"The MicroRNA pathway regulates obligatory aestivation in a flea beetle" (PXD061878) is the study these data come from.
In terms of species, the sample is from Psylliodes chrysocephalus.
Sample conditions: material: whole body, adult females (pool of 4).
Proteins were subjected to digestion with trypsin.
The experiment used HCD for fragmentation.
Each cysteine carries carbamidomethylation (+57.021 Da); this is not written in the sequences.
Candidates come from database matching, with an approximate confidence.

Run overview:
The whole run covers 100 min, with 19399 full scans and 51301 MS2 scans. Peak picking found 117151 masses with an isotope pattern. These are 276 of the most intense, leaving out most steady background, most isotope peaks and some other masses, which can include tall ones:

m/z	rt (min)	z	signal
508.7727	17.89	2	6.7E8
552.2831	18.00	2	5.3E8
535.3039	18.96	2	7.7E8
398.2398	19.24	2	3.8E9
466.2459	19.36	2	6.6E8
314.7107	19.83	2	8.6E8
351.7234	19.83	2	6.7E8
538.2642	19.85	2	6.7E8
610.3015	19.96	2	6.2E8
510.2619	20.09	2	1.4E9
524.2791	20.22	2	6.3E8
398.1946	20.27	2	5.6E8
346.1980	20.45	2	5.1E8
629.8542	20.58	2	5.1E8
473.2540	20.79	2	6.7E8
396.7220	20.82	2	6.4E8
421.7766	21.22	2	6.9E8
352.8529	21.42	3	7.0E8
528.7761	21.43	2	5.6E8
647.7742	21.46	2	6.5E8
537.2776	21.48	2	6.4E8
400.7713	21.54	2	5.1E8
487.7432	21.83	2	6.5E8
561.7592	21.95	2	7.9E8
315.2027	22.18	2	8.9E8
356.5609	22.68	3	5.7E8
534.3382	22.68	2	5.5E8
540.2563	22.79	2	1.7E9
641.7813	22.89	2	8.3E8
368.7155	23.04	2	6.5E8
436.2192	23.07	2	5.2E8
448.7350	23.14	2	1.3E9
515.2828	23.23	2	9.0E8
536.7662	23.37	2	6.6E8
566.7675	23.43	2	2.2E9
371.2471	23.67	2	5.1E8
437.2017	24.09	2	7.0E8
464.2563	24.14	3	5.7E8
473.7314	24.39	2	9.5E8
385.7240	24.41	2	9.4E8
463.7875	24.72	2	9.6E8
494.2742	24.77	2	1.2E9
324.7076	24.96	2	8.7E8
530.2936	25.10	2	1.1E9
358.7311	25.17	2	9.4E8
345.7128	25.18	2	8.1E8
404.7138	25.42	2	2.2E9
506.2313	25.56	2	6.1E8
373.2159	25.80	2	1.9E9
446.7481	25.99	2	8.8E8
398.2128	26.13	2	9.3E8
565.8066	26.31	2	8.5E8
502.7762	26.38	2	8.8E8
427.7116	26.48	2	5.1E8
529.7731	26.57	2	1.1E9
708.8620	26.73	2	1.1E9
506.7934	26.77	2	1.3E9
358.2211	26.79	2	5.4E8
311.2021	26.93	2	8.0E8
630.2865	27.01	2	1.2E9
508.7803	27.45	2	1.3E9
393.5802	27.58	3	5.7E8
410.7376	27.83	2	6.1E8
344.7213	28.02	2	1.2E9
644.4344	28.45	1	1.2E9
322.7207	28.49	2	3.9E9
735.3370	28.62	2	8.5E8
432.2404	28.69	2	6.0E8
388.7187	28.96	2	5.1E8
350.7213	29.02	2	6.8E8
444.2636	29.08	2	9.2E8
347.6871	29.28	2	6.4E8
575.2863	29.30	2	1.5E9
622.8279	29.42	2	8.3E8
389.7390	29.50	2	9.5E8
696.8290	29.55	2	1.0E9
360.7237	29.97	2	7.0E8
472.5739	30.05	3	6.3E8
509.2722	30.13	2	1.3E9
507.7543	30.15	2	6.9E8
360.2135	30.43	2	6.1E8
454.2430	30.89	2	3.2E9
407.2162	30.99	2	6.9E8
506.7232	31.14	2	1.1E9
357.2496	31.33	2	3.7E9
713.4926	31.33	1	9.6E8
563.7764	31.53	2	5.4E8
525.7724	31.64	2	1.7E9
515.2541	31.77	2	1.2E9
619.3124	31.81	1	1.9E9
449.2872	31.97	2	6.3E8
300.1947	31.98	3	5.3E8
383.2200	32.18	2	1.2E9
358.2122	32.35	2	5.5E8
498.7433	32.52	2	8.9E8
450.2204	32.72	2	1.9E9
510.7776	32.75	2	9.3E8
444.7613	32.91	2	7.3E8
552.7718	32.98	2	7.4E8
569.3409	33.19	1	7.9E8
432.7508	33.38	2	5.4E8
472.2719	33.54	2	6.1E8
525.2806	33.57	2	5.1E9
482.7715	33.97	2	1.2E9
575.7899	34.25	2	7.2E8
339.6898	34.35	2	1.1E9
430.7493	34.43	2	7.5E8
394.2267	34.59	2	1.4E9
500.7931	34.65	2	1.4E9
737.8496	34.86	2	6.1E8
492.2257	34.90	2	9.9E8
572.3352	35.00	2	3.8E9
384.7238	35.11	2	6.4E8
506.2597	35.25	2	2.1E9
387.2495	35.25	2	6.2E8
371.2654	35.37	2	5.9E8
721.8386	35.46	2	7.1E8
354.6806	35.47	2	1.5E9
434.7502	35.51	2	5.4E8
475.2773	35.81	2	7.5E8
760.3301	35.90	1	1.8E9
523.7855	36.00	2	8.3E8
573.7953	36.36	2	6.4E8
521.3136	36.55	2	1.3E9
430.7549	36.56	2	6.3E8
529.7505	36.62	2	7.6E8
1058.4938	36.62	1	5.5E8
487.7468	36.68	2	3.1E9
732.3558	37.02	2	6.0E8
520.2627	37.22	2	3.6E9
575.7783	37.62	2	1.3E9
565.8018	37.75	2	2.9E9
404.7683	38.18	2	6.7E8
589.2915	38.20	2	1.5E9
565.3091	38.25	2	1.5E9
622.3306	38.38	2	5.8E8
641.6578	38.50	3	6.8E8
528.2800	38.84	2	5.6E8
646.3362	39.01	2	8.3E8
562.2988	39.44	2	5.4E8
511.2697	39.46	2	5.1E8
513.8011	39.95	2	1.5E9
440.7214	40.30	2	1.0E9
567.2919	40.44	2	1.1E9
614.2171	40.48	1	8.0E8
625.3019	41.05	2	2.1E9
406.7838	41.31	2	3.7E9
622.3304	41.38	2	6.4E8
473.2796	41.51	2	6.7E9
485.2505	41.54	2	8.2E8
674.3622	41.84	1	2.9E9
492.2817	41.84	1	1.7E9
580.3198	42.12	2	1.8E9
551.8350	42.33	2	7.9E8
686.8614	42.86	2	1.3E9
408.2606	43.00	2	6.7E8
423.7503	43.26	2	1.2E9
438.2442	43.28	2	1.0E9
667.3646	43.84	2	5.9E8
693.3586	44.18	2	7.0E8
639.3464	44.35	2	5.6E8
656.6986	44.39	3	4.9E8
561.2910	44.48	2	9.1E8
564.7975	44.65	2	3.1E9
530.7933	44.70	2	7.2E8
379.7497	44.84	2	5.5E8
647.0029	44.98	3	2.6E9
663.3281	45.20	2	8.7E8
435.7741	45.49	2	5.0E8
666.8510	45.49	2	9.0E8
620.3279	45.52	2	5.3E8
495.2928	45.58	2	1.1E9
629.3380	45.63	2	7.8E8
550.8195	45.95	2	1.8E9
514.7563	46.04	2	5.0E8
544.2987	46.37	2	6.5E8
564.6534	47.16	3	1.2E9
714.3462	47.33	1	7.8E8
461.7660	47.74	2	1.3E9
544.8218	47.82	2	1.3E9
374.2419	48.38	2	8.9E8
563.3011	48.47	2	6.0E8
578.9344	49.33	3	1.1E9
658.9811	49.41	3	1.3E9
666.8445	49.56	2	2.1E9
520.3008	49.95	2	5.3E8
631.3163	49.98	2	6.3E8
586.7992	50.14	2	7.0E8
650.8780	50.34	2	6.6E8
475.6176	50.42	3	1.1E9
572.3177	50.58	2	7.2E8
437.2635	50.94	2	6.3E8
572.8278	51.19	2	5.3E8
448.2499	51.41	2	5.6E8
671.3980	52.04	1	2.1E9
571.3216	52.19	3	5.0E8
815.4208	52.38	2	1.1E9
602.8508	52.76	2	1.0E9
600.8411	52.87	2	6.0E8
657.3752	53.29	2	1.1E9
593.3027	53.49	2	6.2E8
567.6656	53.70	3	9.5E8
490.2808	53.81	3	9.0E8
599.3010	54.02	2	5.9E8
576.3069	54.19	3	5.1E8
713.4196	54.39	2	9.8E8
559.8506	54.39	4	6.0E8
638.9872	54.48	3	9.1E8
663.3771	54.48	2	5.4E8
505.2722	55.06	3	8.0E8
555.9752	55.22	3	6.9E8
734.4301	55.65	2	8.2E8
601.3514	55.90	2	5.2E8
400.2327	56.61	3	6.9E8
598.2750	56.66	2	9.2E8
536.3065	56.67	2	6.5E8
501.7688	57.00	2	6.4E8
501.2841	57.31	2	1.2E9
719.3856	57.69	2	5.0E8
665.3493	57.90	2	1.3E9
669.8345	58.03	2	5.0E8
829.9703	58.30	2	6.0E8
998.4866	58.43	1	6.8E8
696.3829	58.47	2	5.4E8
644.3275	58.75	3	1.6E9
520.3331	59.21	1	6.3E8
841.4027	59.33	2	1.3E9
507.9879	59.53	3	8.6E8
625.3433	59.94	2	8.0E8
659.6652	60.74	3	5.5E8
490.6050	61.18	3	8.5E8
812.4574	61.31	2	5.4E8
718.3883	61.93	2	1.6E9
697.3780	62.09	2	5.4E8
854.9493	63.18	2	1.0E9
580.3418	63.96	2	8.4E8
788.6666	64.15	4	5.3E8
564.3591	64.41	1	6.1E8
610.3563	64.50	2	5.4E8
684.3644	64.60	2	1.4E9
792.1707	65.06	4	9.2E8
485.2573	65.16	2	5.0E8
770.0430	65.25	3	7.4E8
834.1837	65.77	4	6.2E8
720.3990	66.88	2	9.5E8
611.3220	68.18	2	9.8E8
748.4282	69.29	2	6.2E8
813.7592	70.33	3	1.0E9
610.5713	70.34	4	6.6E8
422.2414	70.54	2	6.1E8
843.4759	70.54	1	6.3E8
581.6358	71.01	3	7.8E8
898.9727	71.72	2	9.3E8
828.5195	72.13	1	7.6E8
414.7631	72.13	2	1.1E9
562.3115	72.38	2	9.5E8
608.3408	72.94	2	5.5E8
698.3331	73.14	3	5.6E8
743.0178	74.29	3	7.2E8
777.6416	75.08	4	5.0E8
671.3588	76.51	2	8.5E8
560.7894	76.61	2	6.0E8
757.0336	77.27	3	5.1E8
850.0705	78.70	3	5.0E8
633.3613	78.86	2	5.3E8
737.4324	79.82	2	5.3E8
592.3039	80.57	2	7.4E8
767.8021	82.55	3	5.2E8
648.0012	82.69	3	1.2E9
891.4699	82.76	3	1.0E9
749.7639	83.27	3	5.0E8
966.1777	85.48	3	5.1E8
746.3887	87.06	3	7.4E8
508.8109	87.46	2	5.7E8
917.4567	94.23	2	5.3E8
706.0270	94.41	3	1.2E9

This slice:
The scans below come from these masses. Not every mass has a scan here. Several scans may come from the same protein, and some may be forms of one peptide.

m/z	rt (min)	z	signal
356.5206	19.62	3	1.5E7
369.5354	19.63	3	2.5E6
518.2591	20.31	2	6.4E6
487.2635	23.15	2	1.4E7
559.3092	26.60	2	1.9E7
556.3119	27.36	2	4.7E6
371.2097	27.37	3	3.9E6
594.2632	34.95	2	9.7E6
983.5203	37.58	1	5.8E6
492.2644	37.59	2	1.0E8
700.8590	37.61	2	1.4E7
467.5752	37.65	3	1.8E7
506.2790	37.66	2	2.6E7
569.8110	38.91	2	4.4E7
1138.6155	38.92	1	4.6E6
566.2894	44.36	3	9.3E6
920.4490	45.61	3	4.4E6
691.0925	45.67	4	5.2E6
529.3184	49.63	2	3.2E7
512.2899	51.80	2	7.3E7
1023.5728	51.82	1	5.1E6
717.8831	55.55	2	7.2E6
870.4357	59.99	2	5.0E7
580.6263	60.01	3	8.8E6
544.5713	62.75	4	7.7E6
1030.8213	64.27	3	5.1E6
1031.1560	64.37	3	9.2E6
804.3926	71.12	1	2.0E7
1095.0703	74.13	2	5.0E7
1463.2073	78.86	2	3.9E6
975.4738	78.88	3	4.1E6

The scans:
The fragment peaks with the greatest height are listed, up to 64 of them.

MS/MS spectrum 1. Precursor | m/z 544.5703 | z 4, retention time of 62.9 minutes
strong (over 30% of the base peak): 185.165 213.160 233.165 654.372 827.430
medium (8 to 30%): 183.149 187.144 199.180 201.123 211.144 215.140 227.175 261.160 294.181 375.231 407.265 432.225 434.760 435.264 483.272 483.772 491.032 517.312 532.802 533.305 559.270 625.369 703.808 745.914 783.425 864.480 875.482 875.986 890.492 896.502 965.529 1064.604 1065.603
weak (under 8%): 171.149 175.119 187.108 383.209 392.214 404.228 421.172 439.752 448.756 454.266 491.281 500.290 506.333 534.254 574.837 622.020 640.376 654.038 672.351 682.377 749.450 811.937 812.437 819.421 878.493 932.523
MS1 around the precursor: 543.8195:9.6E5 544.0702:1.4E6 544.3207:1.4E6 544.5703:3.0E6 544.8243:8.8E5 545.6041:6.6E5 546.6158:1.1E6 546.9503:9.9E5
Shortlist: {"VLPLKDVETIVTDDKVIFK isolated at M+3": "almost certain"}
Annotated peaks: 294.18 y_2 +FK, 407.27 y_3 +I, 506.33 y_4 +V, 749.45 y_6 +DK, 375.23 y_6++, 864.48 y_7 +D, 965.53 y_8 +T, 483.27 y_8++, 1064.60 y_9 +V, 532.80 y_9++, 875.48 y_15++, 654.04 y_17+++ +PL, 213.16 b_2 +VL, 185.17 a_2, 454.27 int. PLKD, 682.38 int. PLKDVE, 483.77 y_8++ isotope, 533.31 y_9++ isotope, 654.37 y_17+++ isotope, 875.99 y_15++ isotope, 1065.60 y_9 isotope

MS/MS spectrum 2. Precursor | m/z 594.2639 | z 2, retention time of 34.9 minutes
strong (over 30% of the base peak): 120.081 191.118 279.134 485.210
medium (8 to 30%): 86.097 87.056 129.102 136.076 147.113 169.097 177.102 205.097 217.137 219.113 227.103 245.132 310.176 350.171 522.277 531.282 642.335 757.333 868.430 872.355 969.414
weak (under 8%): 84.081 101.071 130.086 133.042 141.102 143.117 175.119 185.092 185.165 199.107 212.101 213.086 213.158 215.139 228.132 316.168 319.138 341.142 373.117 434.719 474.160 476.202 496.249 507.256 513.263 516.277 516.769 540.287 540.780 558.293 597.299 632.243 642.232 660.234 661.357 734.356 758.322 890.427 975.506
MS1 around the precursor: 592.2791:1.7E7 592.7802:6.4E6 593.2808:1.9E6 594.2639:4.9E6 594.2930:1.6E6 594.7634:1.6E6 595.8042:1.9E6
Shortlist: {"FAPDCTWYK": "almost certain"}
Annotated peaks: 147.11 y_1 +K, 310.18 y_2 +Y, 597.30 y_4 +TW, 757.33 y_5 +C, 872.36 y_6 +D, 969.41 y_7 +P, 485.21 y_7++, 219.11 b_2 +FA, 316.17 b_3 +P, 129.10 y_1-H2O, 130.09 y_1-NH3, 476.20 y_7-H2O++, 191.12 a_2, 141.10 int. AP-CO, 169.10 int. AP, 185.09 int. PD-CO, 213.09 int. PD, 373.12 int. PDC, 84.08 Imm-K-NH3, 120.08 Imm-F, 133.04 Imm-C(cam), 136.08 Imm-Y

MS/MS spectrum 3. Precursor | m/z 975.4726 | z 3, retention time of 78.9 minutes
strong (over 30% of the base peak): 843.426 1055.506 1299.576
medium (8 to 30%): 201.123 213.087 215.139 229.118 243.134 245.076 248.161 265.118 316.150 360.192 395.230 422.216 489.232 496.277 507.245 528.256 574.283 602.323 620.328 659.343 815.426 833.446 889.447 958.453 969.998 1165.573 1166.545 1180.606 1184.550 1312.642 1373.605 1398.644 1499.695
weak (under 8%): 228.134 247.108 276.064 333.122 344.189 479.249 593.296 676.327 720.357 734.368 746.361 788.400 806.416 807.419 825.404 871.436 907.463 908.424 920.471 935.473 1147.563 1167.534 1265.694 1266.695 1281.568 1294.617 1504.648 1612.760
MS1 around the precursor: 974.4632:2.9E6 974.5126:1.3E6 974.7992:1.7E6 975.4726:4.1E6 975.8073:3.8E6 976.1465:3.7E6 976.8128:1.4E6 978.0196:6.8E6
Shortlist: {"YTIEIGGVSSTGFLTVDEPDPSYTFTK": "almost certain"}
Annotated peaks: 248.16 y_2 +TK, 395.23 y_3 +F, 496.28 y_4 +T, 659.34 y_5 +Y, 843.43 y_7 +PS, 422.22 y_7++, 958.45 y_8 +D, 1055.51 y_9 +P, 528.26 y_9++, 1184.55 y_10 +E, 1299.58 y_11 +D, 1398.64 y_12 +V, 1499.70 y_13 +T, 265.12 b_2 +YT, 507.25 b_4 +IE, 620.33 b_5 +I, 734.37 b_7 +GG, 833.45 b_8 +V, 920.47 b_9 +S, 1165.57 b_12 +STG, 1312.64 b_13 +F, 479.25 y_4-NH3, 1166.55 y_10-H2O, 1281.57 y_11-H2O, 247.11 b_2-H2O, 360.19 b_3-H2O, 489.23 b_4-H2O, 602.32 b_5-H2O, 815.43 b_8-H2O, 1147.56 b_12-H2O, 201.12 int. TV, 213.09 int. PD, 215.14 int. TI, 228.13 int. IGG, 243.13 int. IE, 245.08 int. DE, 316.15 int. TVD

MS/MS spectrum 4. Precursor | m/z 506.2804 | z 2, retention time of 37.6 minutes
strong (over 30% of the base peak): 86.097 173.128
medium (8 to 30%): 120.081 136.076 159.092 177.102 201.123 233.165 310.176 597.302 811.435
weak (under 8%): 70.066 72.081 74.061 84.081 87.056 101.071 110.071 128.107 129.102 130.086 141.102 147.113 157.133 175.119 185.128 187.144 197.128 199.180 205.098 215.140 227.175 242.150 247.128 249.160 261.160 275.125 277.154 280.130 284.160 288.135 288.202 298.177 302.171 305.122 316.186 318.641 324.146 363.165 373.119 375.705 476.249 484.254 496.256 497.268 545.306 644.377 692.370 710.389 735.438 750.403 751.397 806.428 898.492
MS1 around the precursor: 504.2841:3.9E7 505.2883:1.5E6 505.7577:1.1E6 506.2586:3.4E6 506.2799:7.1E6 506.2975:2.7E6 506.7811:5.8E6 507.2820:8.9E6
Shortlist: {"TVTITWYK": "almost certain"}
Annotated peaks: 147.11 y_1 +K, 310.18 y_2 +Y, 496.26 y_3 +W, 597.30 y_4 +T, 710.39 y_5 +I, 811.44 y_6 +T, 201.12 b_2 +TV, 302.17 b_3 +T, 129.10 y_1-H2O, 130.09 y_1-NH3, 692.37 y_5-H2O, 284.16 b_3-H2O, 74.06 a_1, 173.13 a_2, 187.14 int. TI-CO, 197.13 int. TI-H2O, 215.14 int. TI, 288.14 int. TW, 298.18 int. TIT-H2O, 316.19 int. TIT, 72.08 Imm-V, 84.08 Imm-K-NH3, 86.10 Imm-L/I, 136.08 Imm-Y, 159.09 Imm-W

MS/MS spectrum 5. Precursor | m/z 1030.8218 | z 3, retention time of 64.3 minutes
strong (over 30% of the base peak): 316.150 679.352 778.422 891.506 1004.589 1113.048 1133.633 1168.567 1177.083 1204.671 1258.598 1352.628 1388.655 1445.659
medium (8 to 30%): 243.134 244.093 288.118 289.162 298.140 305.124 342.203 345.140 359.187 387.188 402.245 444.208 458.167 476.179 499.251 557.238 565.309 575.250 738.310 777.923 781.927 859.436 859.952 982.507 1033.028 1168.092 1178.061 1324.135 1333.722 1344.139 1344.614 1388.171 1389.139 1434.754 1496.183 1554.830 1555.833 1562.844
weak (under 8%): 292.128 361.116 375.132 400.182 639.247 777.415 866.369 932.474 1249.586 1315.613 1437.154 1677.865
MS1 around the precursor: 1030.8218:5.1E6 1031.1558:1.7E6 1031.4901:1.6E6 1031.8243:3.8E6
Shortlist: {"VTDAGMYQCTTNADKTEAEIIVNYLNR": "almost certain"}
Annotated peaks: 289.16 y_2 +NR, 402.25 y_3 +L, 565.31 y_4 +Y, 679.35 y_5 +N, 778.42 y_6 +V, 891.51 y_7 +I, 1004.59 y_8 +I, 1133.63 y_9 +E, 1204.67 y_10 +A, 1333.72 y_11 +E, 1434.75 y_12 +T, 1562.84 y_13 +K, 781.93 y_13++, 1677.87 y_14 +D, 982.51 y_17++ +TNA, 1033.03 y_18++ +T, 1113.05 y_19++ +C, 1177.08 y_20++ +Q, 1258.60 y_21++ +Y, 1324.14 y_22++ +M, 1352.63 y_23++ +G, 1388.17 y_24++ +A, 1445.66 y_25++ +D, 1496.18 y_26++ +T, 316.15 b_3 +VTD, 387.19 b_4 +A, 444.21 b_5 +G, 575.25 b_6 +M, 738.31 b_7 +Y, 866.37 b_8 +Q, 1168.57 y_20-NH3++, 1249.59 y_21-H2O++, 1315.61 y_22-NH3++, 1344.14 y_23-NH3++, 1437.15 y_25-NH3++, 298.14 b_3-H2O, 557.24 b_6-H2O, 243.13 int. EI, 244.09 int. DAG, 288.12 int. TDA, 292.13 int. YQ, 345.14 int. TDAG, 375.13 int. DAGM

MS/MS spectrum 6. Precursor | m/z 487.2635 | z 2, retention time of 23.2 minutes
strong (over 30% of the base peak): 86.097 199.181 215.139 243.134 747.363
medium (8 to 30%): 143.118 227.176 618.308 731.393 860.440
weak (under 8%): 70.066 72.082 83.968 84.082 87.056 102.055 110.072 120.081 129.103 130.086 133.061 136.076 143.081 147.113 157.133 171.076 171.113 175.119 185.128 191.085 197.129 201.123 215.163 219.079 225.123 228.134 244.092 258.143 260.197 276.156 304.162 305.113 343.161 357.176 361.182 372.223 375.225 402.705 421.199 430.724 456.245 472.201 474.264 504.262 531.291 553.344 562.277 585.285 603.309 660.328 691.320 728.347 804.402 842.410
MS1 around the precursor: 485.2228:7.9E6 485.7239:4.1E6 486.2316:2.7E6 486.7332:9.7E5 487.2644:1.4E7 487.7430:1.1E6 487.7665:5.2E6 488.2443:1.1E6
Shortlist: {"LEINEVEK": "almost certain"}
Annotated peaks: 147.11 y_1 +K, 276.16 y_2 +E, 375.23 y_3 +V, 504.26 y_4 +E, 618.31 y_5 +N, 731.39 y_6 +I, 860.44 y_7 +E, 430.72 y_7++, 243.13 b_2 +LE, 129.10 y_1-H2O, 130.09 y_1-NH3, 258.14 y_2-H2O, 842.41 y_7-H2O, 225.12 b_2-H2O, 215.14 a_2, 228.13 int. IN, 244.09 int. NE, 343.16 int. NEV, 357.18 int. EIN, 456.25 int. INEV, 472.20 int. NEVE, 72.08 Imm-V, 84.08 Imm-K-NH3, 86.10 Imm-L/I, 87.06 Imm-N, 102.06 Imm-E

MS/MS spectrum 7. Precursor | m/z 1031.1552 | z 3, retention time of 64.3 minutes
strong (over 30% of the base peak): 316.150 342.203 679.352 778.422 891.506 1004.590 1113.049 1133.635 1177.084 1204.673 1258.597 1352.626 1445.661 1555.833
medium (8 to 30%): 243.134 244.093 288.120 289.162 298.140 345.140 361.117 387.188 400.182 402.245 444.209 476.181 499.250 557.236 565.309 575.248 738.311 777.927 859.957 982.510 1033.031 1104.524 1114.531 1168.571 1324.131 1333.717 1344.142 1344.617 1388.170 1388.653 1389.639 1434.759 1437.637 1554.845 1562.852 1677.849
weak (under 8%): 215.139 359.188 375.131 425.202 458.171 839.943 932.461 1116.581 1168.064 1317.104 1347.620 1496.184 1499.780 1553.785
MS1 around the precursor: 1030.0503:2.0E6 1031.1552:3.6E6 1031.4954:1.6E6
Shortlist: {"VTDAGMYQCTTNADKTEAEIIVNYLNR isolated at M+1": "almost certain"}
Annotated peaks: 289.16 y_2 +NR, 402.25 y_3 +L, 565.31 y_4 +Y, 679.35 y_5 +N, 778.42 y_6 +V, 891.51 y_7 +I, 1004.59 y_8 +I, 1133.64 y_9 +E, 1204.67 y_10 +A, 1333.72 y_11 +E, 1434.76 y_12 +T, 1562.85 y_13 +K, 982.51 y_17++, 1033.03 y_18++ +T, 1113.05 y_19++ +C, 1177.08 y_20++ +Q, 1258.60 y_21++ +Y, 1324.13 y_22++ +M, 1352.63 y_23++ +G, 1388.17 y_24++ +A, 1445.66 y_25++ +D, 1496.18 y_26++ +T, 316.15 b_3 +VTD, 387.19 b_4 +A, 444.21 b_5 +G, 575.25 b_6 +M, 738.31 b_7 +Y, 1104.52 y_19-NH3++, 1168.06 y_20-H2O++, 1168.57 y_20-NH3++, 1344.14 y_23-NH3++, 298.14 b_3-H2O, 557.24 b_6-H2O, 215.14 int. EI-CO, 243.13 int. EI, 244.09 int. DAG, 288.12 int. TDA, 345.14 int. TDAG, 375.13 int. DAGM

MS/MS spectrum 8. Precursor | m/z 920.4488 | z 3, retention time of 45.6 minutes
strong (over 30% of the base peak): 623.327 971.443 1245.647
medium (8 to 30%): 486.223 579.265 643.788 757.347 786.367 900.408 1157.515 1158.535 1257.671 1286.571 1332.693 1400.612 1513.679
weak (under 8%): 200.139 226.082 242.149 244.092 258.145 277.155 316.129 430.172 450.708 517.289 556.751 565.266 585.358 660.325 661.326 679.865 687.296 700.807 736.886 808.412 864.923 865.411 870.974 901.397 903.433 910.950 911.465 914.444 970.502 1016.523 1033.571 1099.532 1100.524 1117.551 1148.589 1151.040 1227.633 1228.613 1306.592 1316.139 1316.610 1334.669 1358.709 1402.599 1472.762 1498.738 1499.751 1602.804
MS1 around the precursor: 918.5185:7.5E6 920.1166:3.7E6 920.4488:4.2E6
Shortlist: {"KGEQEDVNAWENIPDYERPVLEK isolated at M+1": "almost certain"}
Annotated peaks: 585.36 y_5, 1033.57 y_8 +YER, 517.29 y_8++, 1148.59 y_9 +D, 1245.65 y_10 +P, 623.33 y_10++, 1358.71 y_11 +I, 679.87 y_11++, 1472.76 y_12 +N, 736.89 y_12++, 687.30 b_6, 786.37 b_7 +V, 900.41 b_8 +N, 450.71 b_8++, 971.44 b_9 +A, 486.22 b_9++, 1157.52 b_10 +W, 579.27 b_10++, 1286.57 b_11 +E, 643.79 b_11++, 1400.61 b_12 +N, 700.81 b_12++, 1513.68 b_13 +I, 757.35 b_13++, 1306.59 b_22++, 258.15 y_2-H2O, 1016.52 y_8-NH3, 1227.63 y_10-H2O, 1228.61 y_10-NH3, 914.44 precursor-NH3+++, 226.08 int. EN-H2O, 244.09 int. EN, 316.13 int. WE, 430.17 int. WEN

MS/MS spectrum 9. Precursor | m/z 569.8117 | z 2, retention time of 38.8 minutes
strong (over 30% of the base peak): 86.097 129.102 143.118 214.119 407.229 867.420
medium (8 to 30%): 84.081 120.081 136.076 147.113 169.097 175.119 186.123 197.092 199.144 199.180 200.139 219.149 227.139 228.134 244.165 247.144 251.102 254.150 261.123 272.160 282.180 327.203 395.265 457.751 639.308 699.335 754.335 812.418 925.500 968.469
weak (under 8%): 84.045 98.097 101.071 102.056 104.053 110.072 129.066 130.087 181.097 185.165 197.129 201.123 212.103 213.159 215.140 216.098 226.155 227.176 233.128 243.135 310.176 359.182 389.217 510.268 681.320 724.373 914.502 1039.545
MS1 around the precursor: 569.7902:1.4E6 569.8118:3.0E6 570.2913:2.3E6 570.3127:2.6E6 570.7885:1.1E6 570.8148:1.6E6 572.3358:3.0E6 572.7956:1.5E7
Shortlist: {"VNIIEYPYK": "almost certain"}
Annotated peaks: 147.11 y_1 +K, 310.18 y_2 +Y, 407.23 y_3 +P, 699.34 y_5 +EY, 812.42 y_6 +I, 925.50 y_7 +I, 1039.55 y_8 +N, 214.12 b_2 +VN, 327.20 b_3 +I, 129.10 y_1-H2O, 130.09 y_1-NH3, 389.22 y_3-H2O, 681.32 y_5-H2O, 197.09 b_2-NH3, 186.12 a_2, 84.05 Imm-E-H2O, 84.08 Imm-K-NH3, 86.10 Imm-L/I, 102.06 Imm-E, 136.08 Imm-Y

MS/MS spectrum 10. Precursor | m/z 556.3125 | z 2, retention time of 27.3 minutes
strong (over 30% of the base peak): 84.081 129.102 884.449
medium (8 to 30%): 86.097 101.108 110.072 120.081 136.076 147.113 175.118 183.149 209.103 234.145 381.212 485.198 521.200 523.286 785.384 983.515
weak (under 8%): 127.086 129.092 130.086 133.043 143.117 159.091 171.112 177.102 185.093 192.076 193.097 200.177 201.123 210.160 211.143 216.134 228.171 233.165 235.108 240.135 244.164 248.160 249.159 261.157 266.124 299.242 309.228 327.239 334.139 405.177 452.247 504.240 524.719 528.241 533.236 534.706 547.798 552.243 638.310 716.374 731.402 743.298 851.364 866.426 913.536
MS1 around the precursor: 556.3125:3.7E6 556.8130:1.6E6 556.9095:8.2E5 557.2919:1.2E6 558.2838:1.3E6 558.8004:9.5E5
Shortlist: {"KVVFDAAFSK": "almost certain"}
Annotated peaks: 147.11 y_1 +K, 234.15 y_2 +S, 381.21 y_3 +F, 452.25 y_4 +A, 523.29 y_5 +A, 638.31 y_6 +D, 785.38 y_7 +F, 884.45 y_8 +V, 983.52 y_9 +V, 228.17 b_2 +KV, 327.24 b_3 +V, 731.40 b_7, 129.10 y_1-H2O, 130.09 y_1-NH3, 216.13 y_2-H2O, 866.43 y_8-H2O, 210.16 b_2-H2O, 211.14 b_2-NH3, 309.23 b_3-H2O, 101.11 a_1, 200.18 a_2, 299.24 a_3, 547.80 precursor-NH3++, 334.14 int. FDA, 405.18 int. FDAA, 84.08 Imm-K-NH3, 120.08 Imm-F

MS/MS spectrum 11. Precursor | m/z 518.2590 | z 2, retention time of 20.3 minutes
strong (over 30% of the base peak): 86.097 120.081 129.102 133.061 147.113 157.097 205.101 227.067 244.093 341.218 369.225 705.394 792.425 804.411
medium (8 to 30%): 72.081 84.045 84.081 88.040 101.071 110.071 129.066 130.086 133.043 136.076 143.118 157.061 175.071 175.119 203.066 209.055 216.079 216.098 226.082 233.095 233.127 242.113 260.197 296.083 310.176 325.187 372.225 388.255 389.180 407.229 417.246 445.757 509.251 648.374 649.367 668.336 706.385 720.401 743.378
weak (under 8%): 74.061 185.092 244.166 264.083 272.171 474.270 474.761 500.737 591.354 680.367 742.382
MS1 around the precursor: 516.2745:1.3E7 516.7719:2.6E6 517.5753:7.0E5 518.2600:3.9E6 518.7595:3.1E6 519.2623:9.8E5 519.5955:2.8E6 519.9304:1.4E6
Shortlist: {"DQSGPYQIK": "almost certain"}
Annotated peaks: 147.11 y_1 +K, 260.20 y_2 +I, 388.26 y_3 +Q, 648.37 y_5 +PY, 705.39 y_6 +G, 792.43 y_7 +S, 244.09 b_2 +DQ, 129.10 y_1-H2O, 130.09 y_1-NH3, 226.08 b_2-H2O, 227.07 b_2-NH3, 88.04 a_1, 216.10 a_2, 509.25 precursor-H2O++, 242.11 int. SGP, 389.18 int. PYQ, 84.05 Imm-Q-NH3, 84.08 Imm-K-NH3, 86.10 Imm-L/I, 101.07 Imm-Q, 136.08 Imm-Y

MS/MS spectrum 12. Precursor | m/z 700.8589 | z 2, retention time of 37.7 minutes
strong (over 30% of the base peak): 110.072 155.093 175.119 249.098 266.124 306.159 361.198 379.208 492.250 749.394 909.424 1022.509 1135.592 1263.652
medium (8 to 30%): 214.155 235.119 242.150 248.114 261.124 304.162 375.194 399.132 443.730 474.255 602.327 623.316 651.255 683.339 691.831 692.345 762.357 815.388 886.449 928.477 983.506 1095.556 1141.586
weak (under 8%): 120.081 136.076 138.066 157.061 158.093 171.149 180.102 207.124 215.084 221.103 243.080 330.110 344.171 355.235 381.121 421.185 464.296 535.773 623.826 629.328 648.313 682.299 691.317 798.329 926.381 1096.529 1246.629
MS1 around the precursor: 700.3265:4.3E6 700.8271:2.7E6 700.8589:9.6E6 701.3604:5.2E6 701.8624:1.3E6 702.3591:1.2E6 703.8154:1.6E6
Shortlist: {"HQLIFNNLDMR": "almost certain"}
Annotated peaks: 175.12 y_1 +R, 306.16 y_2 +M, 421.19 y_3 +D, 648.31 y_5 +NL, 762.36 y_6 +N, 909.42 y_7 +F, 1022.51 y_8 +I, 1135.59 y_9 +L, 1263.65 y_10 +Q, 266.12 b_2 +HQ, 379.21 b_3 +L, 1095.56 b_9, 158.09 y_1-NH3, 1246.63 y_10-NH3, 248.11 b_2-H2O, 249.10 b_2-NH3, 361.20 b_3-H2O, 692.35 precursor-NH3++, 214.16 int. QL-CO, 242.15 int. QL, 355.24 int. QLI, 110.07 Imm-H, 120.08 Imm-F

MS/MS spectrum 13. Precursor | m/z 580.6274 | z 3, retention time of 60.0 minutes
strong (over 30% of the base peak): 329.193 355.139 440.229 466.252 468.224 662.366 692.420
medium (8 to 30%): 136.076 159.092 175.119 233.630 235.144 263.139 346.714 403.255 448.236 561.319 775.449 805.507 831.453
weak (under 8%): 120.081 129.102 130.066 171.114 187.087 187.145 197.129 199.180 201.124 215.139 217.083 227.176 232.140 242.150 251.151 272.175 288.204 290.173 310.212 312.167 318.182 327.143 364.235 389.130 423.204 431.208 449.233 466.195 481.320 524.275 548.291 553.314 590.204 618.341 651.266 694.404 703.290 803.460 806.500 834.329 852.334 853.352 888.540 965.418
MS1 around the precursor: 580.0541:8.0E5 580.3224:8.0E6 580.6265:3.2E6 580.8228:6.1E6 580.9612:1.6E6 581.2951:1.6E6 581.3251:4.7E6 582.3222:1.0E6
Shortlist: {"YVTDGDSNLITLCIR": "almost certain"}
Annotated peaks: 175.12 y_1 +R, 288.20 y_2 +I, 448.24 y_3 +C, 561.32 y_4 +L, 662.37 y_5 +T, 775.45 y_6 +I, 888.54 y_7 +L, 263.14 b_2 +YV, 651.27 b_6, 852.33 b_8 +SN, 965.42 b_9 +L, 431.21 y_3-NH3, 834.33 b_8-H2O, 235.14 a_2, 389.13 int. TDGD, 136.08 Imm-Y

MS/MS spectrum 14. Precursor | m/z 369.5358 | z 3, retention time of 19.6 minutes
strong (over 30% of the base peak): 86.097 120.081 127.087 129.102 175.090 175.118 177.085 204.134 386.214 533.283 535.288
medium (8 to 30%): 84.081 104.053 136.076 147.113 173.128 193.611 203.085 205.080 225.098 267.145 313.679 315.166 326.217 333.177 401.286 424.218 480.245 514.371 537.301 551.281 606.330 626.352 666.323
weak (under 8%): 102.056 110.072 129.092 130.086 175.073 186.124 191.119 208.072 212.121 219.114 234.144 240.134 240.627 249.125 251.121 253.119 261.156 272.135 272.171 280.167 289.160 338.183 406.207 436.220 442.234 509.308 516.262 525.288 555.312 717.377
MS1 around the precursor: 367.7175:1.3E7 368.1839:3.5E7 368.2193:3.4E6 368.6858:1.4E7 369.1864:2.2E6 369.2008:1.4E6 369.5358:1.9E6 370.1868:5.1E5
Shortlist: {"EKPSLAFEGK isolated at M+1": "almost certain"}
Annotated peaks: 147.11 y_1 +K, 204.13 y_2 +G, 333.18 y_3 +E, 480.25 y_4 +F, 240.63 y_4++, 551.28 y_5 +A, 442.23 b_4, 555.31 b_5 +L, 626.35 b_6 +A, 313.68 b_6++, 129.10 y_1-H2O, 130.09 y_1-NH3, 186.12 y_2-H2O, 315.17 y_3-H2O, 240.13 b_2-H2O, 424.22 b_4-H2O, 537.30 b_5-H2O, 102.06 a_1, 84.08 Imm-K-NH3, 86.10 Imm-L/I, 120.08 Imm-F

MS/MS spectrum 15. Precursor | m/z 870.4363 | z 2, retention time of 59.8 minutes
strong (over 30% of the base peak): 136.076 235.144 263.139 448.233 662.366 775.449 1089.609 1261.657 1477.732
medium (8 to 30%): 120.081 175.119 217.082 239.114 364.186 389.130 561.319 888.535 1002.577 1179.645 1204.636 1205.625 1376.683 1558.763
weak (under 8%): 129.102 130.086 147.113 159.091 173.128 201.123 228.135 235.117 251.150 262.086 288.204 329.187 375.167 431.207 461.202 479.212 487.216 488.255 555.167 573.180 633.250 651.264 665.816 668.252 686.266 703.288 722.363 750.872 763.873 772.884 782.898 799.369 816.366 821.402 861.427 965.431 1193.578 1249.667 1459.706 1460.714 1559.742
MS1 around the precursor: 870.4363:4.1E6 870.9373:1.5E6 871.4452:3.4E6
Same neutral mass as scan 13, at another charge and at about the same time. The peaks in common include that scan's b_9, y_1, y_2, y_3, y_4, y_5, y_6 and y_7.
Shortlist: {"YVTDGDSNLITLCIR": "almost certain"}
Annotated peaks: 175.12 y_1 +R, 288.20 y_2 +I, 448.23 y_3 +C, 561.32 y_4 +L, 662.37 y_5 +T, 775.45 y_6 +I, 888.54 y_7 +L, 1002.58 y_8 +N, 1089.61 y_9 +S, 1204.64 y_10 +D, 1261.66 y_11 +G, 1376.68 y_12 +D, 1477.73 y_13 +T, 263.14 b_2 +YV, 364.19 b_3 +T, 479.21 b_4 +D, 651.26 b_6 +GD, 965.43 b_9 +SNL, 431.21 y_3-NH3, 1460.71 y_13-NH3, 461.20 b_4-H2O, 633.25 b_6-H2O, 235.14 a_2, 861.43 precursor-H2O++, 173.13 int. VT-CO, 201.12 int. VT, 217.08 int. TD, 228.14 int. NL, 375.17 int. TLC, 389.13 int. TDGD, 488.26 int. ITLC, 136.08 Imm-Y

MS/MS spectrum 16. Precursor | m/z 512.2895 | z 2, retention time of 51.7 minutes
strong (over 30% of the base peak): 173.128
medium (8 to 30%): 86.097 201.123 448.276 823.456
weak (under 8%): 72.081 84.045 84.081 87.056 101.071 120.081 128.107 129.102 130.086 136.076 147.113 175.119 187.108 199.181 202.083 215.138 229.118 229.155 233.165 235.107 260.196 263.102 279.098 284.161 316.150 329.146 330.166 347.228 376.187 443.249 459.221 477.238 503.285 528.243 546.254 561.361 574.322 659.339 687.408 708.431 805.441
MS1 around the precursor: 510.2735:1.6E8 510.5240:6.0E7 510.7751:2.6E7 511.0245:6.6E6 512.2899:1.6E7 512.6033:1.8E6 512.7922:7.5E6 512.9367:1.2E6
Shortlist: {"SIDFITSLK": "almost certain"}
Annotated peaks: 147.11 y_1 +K, 260.20 y_2 +L, 347.23 y_3 +S, 448.28 y_4 +T, 561.36 y_5 +I, 708.43 y_6 +F, 823.46 y_7 +D, 201.12 b_2 +SI, 316.15 b_3 +D, 129.10 y_1-H2O, 130.09 y_1-NH3, 805.44 y_7-H2O, 659.34 b_6-H2O, 173.13 a_2, 503.29 precursor-H2O++, 215.14 int. IT, 229.12 int. ID, 235.11 int. DF-CO, 263.10 int. DF, 376.19 int. IDF, 477.24 int. DFIT, 84.08 Imm-K-NH3, 86.10 Imm-L/I, 120.08 Imm-F

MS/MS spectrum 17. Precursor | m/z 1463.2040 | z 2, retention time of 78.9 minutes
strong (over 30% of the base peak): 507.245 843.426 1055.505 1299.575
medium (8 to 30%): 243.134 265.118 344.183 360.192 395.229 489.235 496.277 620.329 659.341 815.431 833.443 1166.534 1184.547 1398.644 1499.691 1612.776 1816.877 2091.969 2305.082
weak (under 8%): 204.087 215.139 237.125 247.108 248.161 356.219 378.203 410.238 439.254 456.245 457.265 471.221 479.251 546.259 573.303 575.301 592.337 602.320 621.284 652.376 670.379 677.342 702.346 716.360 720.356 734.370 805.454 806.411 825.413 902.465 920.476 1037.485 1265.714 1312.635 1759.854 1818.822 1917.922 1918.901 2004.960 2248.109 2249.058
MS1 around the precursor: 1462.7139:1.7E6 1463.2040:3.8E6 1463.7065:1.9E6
Shortlist: {"YTIEIGGVSSTGFLTVDEPDPSYTFTK isolated at M+1": "almost certain"}
Annotated peaks: 248.16 y_2 +TK, 395.23 y_3 +F, 496.28 y_4 +T, 659.34 y_5 +Y, 843.43 y_7 +PS, 1055.51 y_9 +PD, 1184.55 y_10 +E, 1299.58 y_11 +D, 1398.64 y_12 +V, 1499.69 y_13 +T, 1612.78 y_14 +L, 1759.85 y_15 +F, 1816.88 y_16 +G, 1917.92 y_17 +T, 2004.96 y_18 +S, 2091.97 y_19 +S, 2305.08 y_22 +GGV, 265.12 b_2 +YT, 378.20 b_3 +I, 507.25 b_4 +E, 620.33 b_5 +I, 734.37 b_7 +GG, 833.44 b_8 +V, 920.48 b_9 +S, 1312.64 b_13, 479.25 y_4-NH3, 825.41 y_7-H2O, 1166.53 y_10-H2O, 247.11 b_2-H2O, 360.19 b_3-H2O, 489.24 b_4-H2O, 602.32 b_5-H2O, 716.36 b_7-H2O, 815.43 b_8-H2O, 902.47 b_9-H2O, 237.13 a_2, 592.34 a_5, 215.14 int. TI, 243.13 int. IE, 344.18 int. TIE, 356.22 int. IEI, 457.27 int. TIEI

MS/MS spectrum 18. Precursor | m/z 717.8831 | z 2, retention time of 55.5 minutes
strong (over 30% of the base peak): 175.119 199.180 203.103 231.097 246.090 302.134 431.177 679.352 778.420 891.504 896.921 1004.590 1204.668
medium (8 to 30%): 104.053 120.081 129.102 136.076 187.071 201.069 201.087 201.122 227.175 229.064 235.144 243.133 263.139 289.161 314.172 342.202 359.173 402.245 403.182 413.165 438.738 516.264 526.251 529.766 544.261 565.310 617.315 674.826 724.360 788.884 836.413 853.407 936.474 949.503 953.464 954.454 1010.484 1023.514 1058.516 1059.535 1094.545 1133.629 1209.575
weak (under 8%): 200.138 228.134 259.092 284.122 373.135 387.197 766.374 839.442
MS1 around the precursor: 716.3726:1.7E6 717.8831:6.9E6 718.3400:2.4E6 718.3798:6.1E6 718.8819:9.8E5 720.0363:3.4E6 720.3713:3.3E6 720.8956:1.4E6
Against scan 5, this peptide measures about 1655.69 Da lighter. Recurring here: that scan's y_3, y_4, y_5, y_6, y_7, y_8, y_9 and y_10.
Shortlist: {"TEAEIIVNYLNR": "almost certain"}
Annotated peaks: 175.12 y_1 +R, 289.16 y_2 +N, 402.25 y_3 +L, 565.31 y_4 +Y, 679.35 y_5 +N, 778.42 y_6 +V, 891.50 y_7 +I, 1004.59 y_8 +I, 1133.63 y_9 +E, 1204.67 y_10 +A, 231.10 b_2 +TE, 302.13 b_3 +A, 431.18 b_4 +E, 544.26 b_5 +I, 284.12 b_3-H2O, 413.17 b_4-H2O, 526.25 b_5-H2O, 203.10 a_2, 403.18 a_4, 516.26 a_5, 199.18 int. II-CO, 200.14 int. LN-CO, 201.09 int. EA, 227.18 int. II, 228.13 int. LN, 243.13 int. EI, 314.17 int. AEI, 136.08 Imm-Y

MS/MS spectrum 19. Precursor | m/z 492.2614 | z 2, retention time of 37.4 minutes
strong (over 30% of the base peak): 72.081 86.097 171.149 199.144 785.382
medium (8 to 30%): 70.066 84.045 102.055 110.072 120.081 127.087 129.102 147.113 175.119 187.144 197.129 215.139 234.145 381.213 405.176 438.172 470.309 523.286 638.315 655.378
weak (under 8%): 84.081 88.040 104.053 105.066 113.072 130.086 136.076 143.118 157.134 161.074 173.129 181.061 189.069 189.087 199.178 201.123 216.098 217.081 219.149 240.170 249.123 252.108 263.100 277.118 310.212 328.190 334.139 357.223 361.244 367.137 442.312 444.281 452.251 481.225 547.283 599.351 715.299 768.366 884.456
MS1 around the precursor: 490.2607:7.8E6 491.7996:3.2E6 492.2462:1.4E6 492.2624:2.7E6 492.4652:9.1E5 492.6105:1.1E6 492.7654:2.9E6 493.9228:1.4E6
Compared with scan 10, the neutral mass is about 128.10 Da lighter. Shared peaks include that scan's y_1, y_2, y_3, y_4, y_5, y_6, y_7 and y_8.
Shortlist: {"VVFDAAFSK": "almost certain"}
Annotated peaks: 147.11 y_1 +K, 234.15 y_2 +S, 381.21 y_3 +F, 452.25 y_4 +A, 523.29 y_5 +A, 638.32 y_6 +D, 785.38 y_7 +F, 884.46 y_8 +V, 199.14 b_2 +VV, 129.10 y_1-H2O, 130.09 y_1-NH3, 171.15 a_2, 263.10 int. FD, 334.14 int. FDA, 405.18 int. FDAA, 72.08 Imm-V, 84.08 Imm-K-NH3, 88.04 Imm-D, 120.08 Imm-F

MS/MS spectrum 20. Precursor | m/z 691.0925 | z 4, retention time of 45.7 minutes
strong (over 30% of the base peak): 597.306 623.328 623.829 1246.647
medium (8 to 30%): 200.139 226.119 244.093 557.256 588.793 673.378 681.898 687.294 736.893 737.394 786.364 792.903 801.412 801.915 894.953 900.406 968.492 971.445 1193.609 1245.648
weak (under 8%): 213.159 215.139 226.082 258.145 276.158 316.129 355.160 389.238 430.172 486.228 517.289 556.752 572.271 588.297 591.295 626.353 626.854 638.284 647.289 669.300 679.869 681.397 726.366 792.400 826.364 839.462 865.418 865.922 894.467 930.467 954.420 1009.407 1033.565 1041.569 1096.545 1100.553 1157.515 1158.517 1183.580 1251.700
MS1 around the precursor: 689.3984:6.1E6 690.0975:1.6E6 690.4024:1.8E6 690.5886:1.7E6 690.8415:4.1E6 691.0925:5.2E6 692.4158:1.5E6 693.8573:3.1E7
Shortlist: {"KGEQEDVNAWENIPDYERPVLEK isolated at M+3": "highly likely"}
Annotated peaks: 276.16 y_2 +EK, 389.24 y_3 +L, 1033.57 y_8, 517.29 y_8++, 1245.65 y_10 +PD, 623.33 y_10++, 679.87 y_11++ +I, 736.89 y_12++ +N, 801.41 y_13++ +E, 572.27 b_5, 687.29 b_6 +D, 786.36 b_7 +V, 900.41 b_8 +N, 971.45 b_9 +A, 486.23 b_9++, 1157.52 b_10 +W, 258.15 y_2-H2O, 792.40 y_13-H2O++, 792.90 y_13-NH3++, 954.42 b_9-NH3, 430.17 int. WEN, 623.83 y_10++ isotope, 737.39 y_12++ isotope, 801.92 y_13++ isotope, 1158.52 b_10 isotope, 1246.65 y_10 isotope

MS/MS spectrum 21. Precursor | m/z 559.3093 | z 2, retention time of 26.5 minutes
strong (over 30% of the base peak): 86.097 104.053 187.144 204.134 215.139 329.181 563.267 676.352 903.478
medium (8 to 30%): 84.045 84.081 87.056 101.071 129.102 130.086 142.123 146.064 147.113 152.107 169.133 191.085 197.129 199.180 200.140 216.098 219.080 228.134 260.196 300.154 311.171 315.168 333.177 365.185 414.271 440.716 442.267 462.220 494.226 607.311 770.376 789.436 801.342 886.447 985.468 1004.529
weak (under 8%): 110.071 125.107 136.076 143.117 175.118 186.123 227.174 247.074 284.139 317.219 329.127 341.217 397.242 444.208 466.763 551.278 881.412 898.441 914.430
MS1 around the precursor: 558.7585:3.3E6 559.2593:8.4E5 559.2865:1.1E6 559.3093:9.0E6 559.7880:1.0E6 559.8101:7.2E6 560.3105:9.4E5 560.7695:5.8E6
Shortlist: {"LTNIITEEGK": "almost certain"}
Annotated peaks: 147.11 y_1 +K, 204.13 y_2 +G, 333.18 y_3 +E, 462.22 y_4 +E, 563.27 y_5 +T, 676.35 y_6 +I, 789.44 y_7 +I, 903.48 y_8 +N, 1004.53 y_9 +T, 215.14 b_2 +LT, 329.18 b_3 +N, 442.27 b_4 +I, 129.10 y_1-H2O, 130.09 y_1-NH3, 186.12 y_2-H2O, 315.17 y_3-H2O, 444.21 y_4-H2O, 886.45 y_8-NH3, 197.13 b_2-H2O, 311.17 b_3-H2O, 187.14 a_2, 414.27 a_4, 199.18 int. II-CO, 200.14 int. NI-CO, 216.10 int. TN, 227.17 int. II, 228.13 int. NI, 341.22 int. NII, 84.05 Imm-E-H2O, 84.08 Imm-K-NH3, 86.10 Imm-L/I, 87.06 Imm-N

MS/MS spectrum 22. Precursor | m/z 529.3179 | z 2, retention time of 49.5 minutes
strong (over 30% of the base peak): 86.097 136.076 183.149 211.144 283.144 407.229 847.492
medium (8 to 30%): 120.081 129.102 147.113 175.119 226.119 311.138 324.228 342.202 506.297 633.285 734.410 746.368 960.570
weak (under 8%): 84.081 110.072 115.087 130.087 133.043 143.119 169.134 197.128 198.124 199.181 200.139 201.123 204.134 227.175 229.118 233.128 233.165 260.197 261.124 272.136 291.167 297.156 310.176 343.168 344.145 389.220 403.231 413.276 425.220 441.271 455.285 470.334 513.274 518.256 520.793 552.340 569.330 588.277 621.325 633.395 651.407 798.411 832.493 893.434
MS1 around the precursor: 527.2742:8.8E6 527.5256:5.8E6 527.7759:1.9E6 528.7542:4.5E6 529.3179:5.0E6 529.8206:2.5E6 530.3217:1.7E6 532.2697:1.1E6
Shortlist: {"PIILDVPYK": "almost certain"}
Annotated peaks: 147.11 y_1 +K, 310.18 y_2 +Y, 407.23 y_3 +P, 506.30 y_4 +V, 621.33 y_5 +D, 734.41 y_6 +L, 847.49 y_7 +I, 960.57 y_8 +I, 211.14 b_2 +PI, 324.23 b_3 +I, 552.34 b_5 +LD, 651.41 b_6 +V, 129.10 y_1-H2O, 130.09 y_1-NH3, 389.22 y_3-H2O, 633.40 b_6-H2O, 183.15 a_2, 169.13 int. VP-CO, 197.13 int. VP, 199.18 int. II-CO, 201.12 int. LD-CO, 227.18 int. II, 229.12 int. LD, 233.13 int. PY-CO, 261.12 int. PY, 342.20 int. ILD, 441.27 int. ILDV, 455.29 int. IILD, 84.08 Imm-K-NH3, 86.10 Imm-L/I, 136.08 Imm-Y

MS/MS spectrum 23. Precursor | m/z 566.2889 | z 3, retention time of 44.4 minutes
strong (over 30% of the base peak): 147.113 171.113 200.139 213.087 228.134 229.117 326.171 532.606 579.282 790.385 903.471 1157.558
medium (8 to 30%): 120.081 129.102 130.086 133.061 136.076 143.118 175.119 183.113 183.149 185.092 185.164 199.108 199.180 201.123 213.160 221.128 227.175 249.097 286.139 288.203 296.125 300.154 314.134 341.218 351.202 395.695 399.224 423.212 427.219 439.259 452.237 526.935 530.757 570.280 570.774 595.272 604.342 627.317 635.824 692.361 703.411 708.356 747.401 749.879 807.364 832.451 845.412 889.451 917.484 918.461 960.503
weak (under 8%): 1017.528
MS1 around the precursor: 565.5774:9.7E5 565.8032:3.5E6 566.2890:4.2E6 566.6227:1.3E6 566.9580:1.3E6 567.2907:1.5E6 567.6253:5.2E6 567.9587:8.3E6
Shortlist: {"TPDILPTNHIEDGFK": "almost certain"}
Annotated peaks: 147.11 y_1 +K, 351.20 y_3 +GF, 595.27 y_5 +ED, 708.36 y_6 +I, 845.41 y_7 +H, 423.21 y_7++, 530.76 y_9++ +TN, 1157.56 y_10 +P, 579.28 y_10++, 635.82 y_11++ +L, 692.36 y_12++ +I, 749.88 y_13++ +D, 532.61 y_14+++ +P, 199.11 b_2 +TP, 314.13 b_3 +D, 427.22 b_4 +I, 129.10 y_1-H2O, 130.09 y_1-NH3, 570.28 y_10-H2O++, 570.77 y_10-NH3++, 627.32 y_11-NH3++, 296.13 b_3-H2O, 171.11 a_2, 286.14 a_3, 399.22 a_4, 326.17 int. PDI, 120.08 Imm-F

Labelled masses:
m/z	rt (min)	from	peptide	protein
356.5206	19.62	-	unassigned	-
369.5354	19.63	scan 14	EKPSLAFEGK isolated at M+1	non-specific serine/threonine protein kinase (A0A9P0CR31)
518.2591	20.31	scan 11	DQSGPYQIK	non-specific serine/threonine protein kinase (A0A9P0CR31)
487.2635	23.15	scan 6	LEINEVEK	non-specific serine/threonine protein kinase (A0A9P0CR31)
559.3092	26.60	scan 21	LTNIITEEGK	non-specific serine/threonine protein kinase (A0A9P0CR31)
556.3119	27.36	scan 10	KVVFDAAFSK	non-specific serine/threonine protein kinase (A0A9P0CR31)
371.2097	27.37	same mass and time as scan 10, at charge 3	KVVFDAAFSK	non-specific serine/threonine protein kinase (A0A9P0CR31)
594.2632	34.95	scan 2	FAPDCTWYK	non-specific serine/threonine protein kinase (A0A9P0CR31)
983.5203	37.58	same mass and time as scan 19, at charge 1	VVFDAAFSK	non-specific serine/threonine protein kinase (A0A9P0CR31)
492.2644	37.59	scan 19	VVFDAAFSK	non-specific serine/threonine protein kinase (A0A9P0CR31)
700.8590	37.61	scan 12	HQLIFNNLDMR	non-specific serine/threonine protein kinase (A0A9P0CR31)
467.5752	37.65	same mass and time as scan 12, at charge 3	HQLIFNNLDMR	non-specific serine/threonine protein kinase (A0A9P0CR31)
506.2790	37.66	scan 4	TVTITWYK	non-specific serine/threonine protein kinase (A0A9P0CR31)
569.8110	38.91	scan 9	VNIIEYPYK	non-specific serine/threonine protein kinase (A0A9P0CR31)
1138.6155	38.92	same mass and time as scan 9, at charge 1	VNIIEYPYK	non-specific serine/threonine protein kinase (A0A9P0CR31)
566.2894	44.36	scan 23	TPDILPTNHIEDGFK	non-specific serine/threonine protein kinase (A0A9P0CR31)
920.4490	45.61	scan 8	KGEQEDVNAWENIPDYERPVLEK isolated at M+1	non-specific serine/threonine protein kinase (A0A9P0CR31)
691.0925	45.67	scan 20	KGEQEDVNAWENIPDYERPVLEK isolated at M+3	non-specific serine/threonine protein kinase (A0A9P0CR31)
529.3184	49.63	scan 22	PIILDVPYK	non-specific serine/threonine protein kinase (A0A9P0CR31)
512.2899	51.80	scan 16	SIDFITSLK	non-specific serine/threonine protein kinase (A0A9P0CR31)
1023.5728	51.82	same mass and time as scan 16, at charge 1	SIDFITSLK	non-specific serine/threonine protein kinase (A0A9P0CR31)
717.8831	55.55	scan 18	TEAEIIVNYLNR	non-specific serine/threonine protein kinase (A0A9P0CR31)
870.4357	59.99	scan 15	YVTDGDSNLITLCIR	non-specific serine/threonine protein kinase (A0A9P0CR31)
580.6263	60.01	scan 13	YVTDGDSNLITLCIR	non-specific serine/threonine protein kinase (A0A9P0CR31)
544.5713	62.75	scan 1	VLPLKDVETIVTDDKVIFK isolated at M+3	non-specific serine/threonine protein kinase (A0A9P0CR31)
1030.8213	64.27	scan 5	VTDAGMYQCTTNADKTEAEIIVNYLNR	non-specific serine/threonine protein kinase (A0A9P0CR31)
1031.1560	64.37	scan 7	VTDAGMYQCTTNADKTEAEIIVNYLNR isolated at M+1	non-specific serine/threonine protein kinase (A0A9P0CR31)
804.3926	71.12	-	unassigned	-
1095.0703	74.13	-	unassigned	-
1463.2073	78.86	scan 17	YTIEIGGVSSTGFLTVDEPDPSYTFTK isolated at M+1	non-specific serine/threonine protein kinase (A0A9P0CR31)
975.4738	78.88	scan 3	YTIEIGGVSSTGFLTVDEPDPSYTFTK	non-specific serine/threonine protein kinase (A0A9P0CR31)

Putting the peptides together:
- Scans 1, 2, 3, 4, 5, 6, 7, 8, 9, 10, 11, 12, 13, 14, 15, 16, 17, 18, 19, 20, 21, 22 and 23: 19 peptides of non-specific serine/threonine protein kinase (PSYICH_LOCUS4557, A0A9P0CR31). These scans cover residues 670-678, 705-712, 755-773, 778-785, 1061-1075, 1286-1308, 1328-1337, 1510-1524, 1621-1630, 1674-1700, 1782-1790, 1852-1878, 1932-1942, 1984-1992, 2011-2029 and 2036-2044 of its 8904 residues.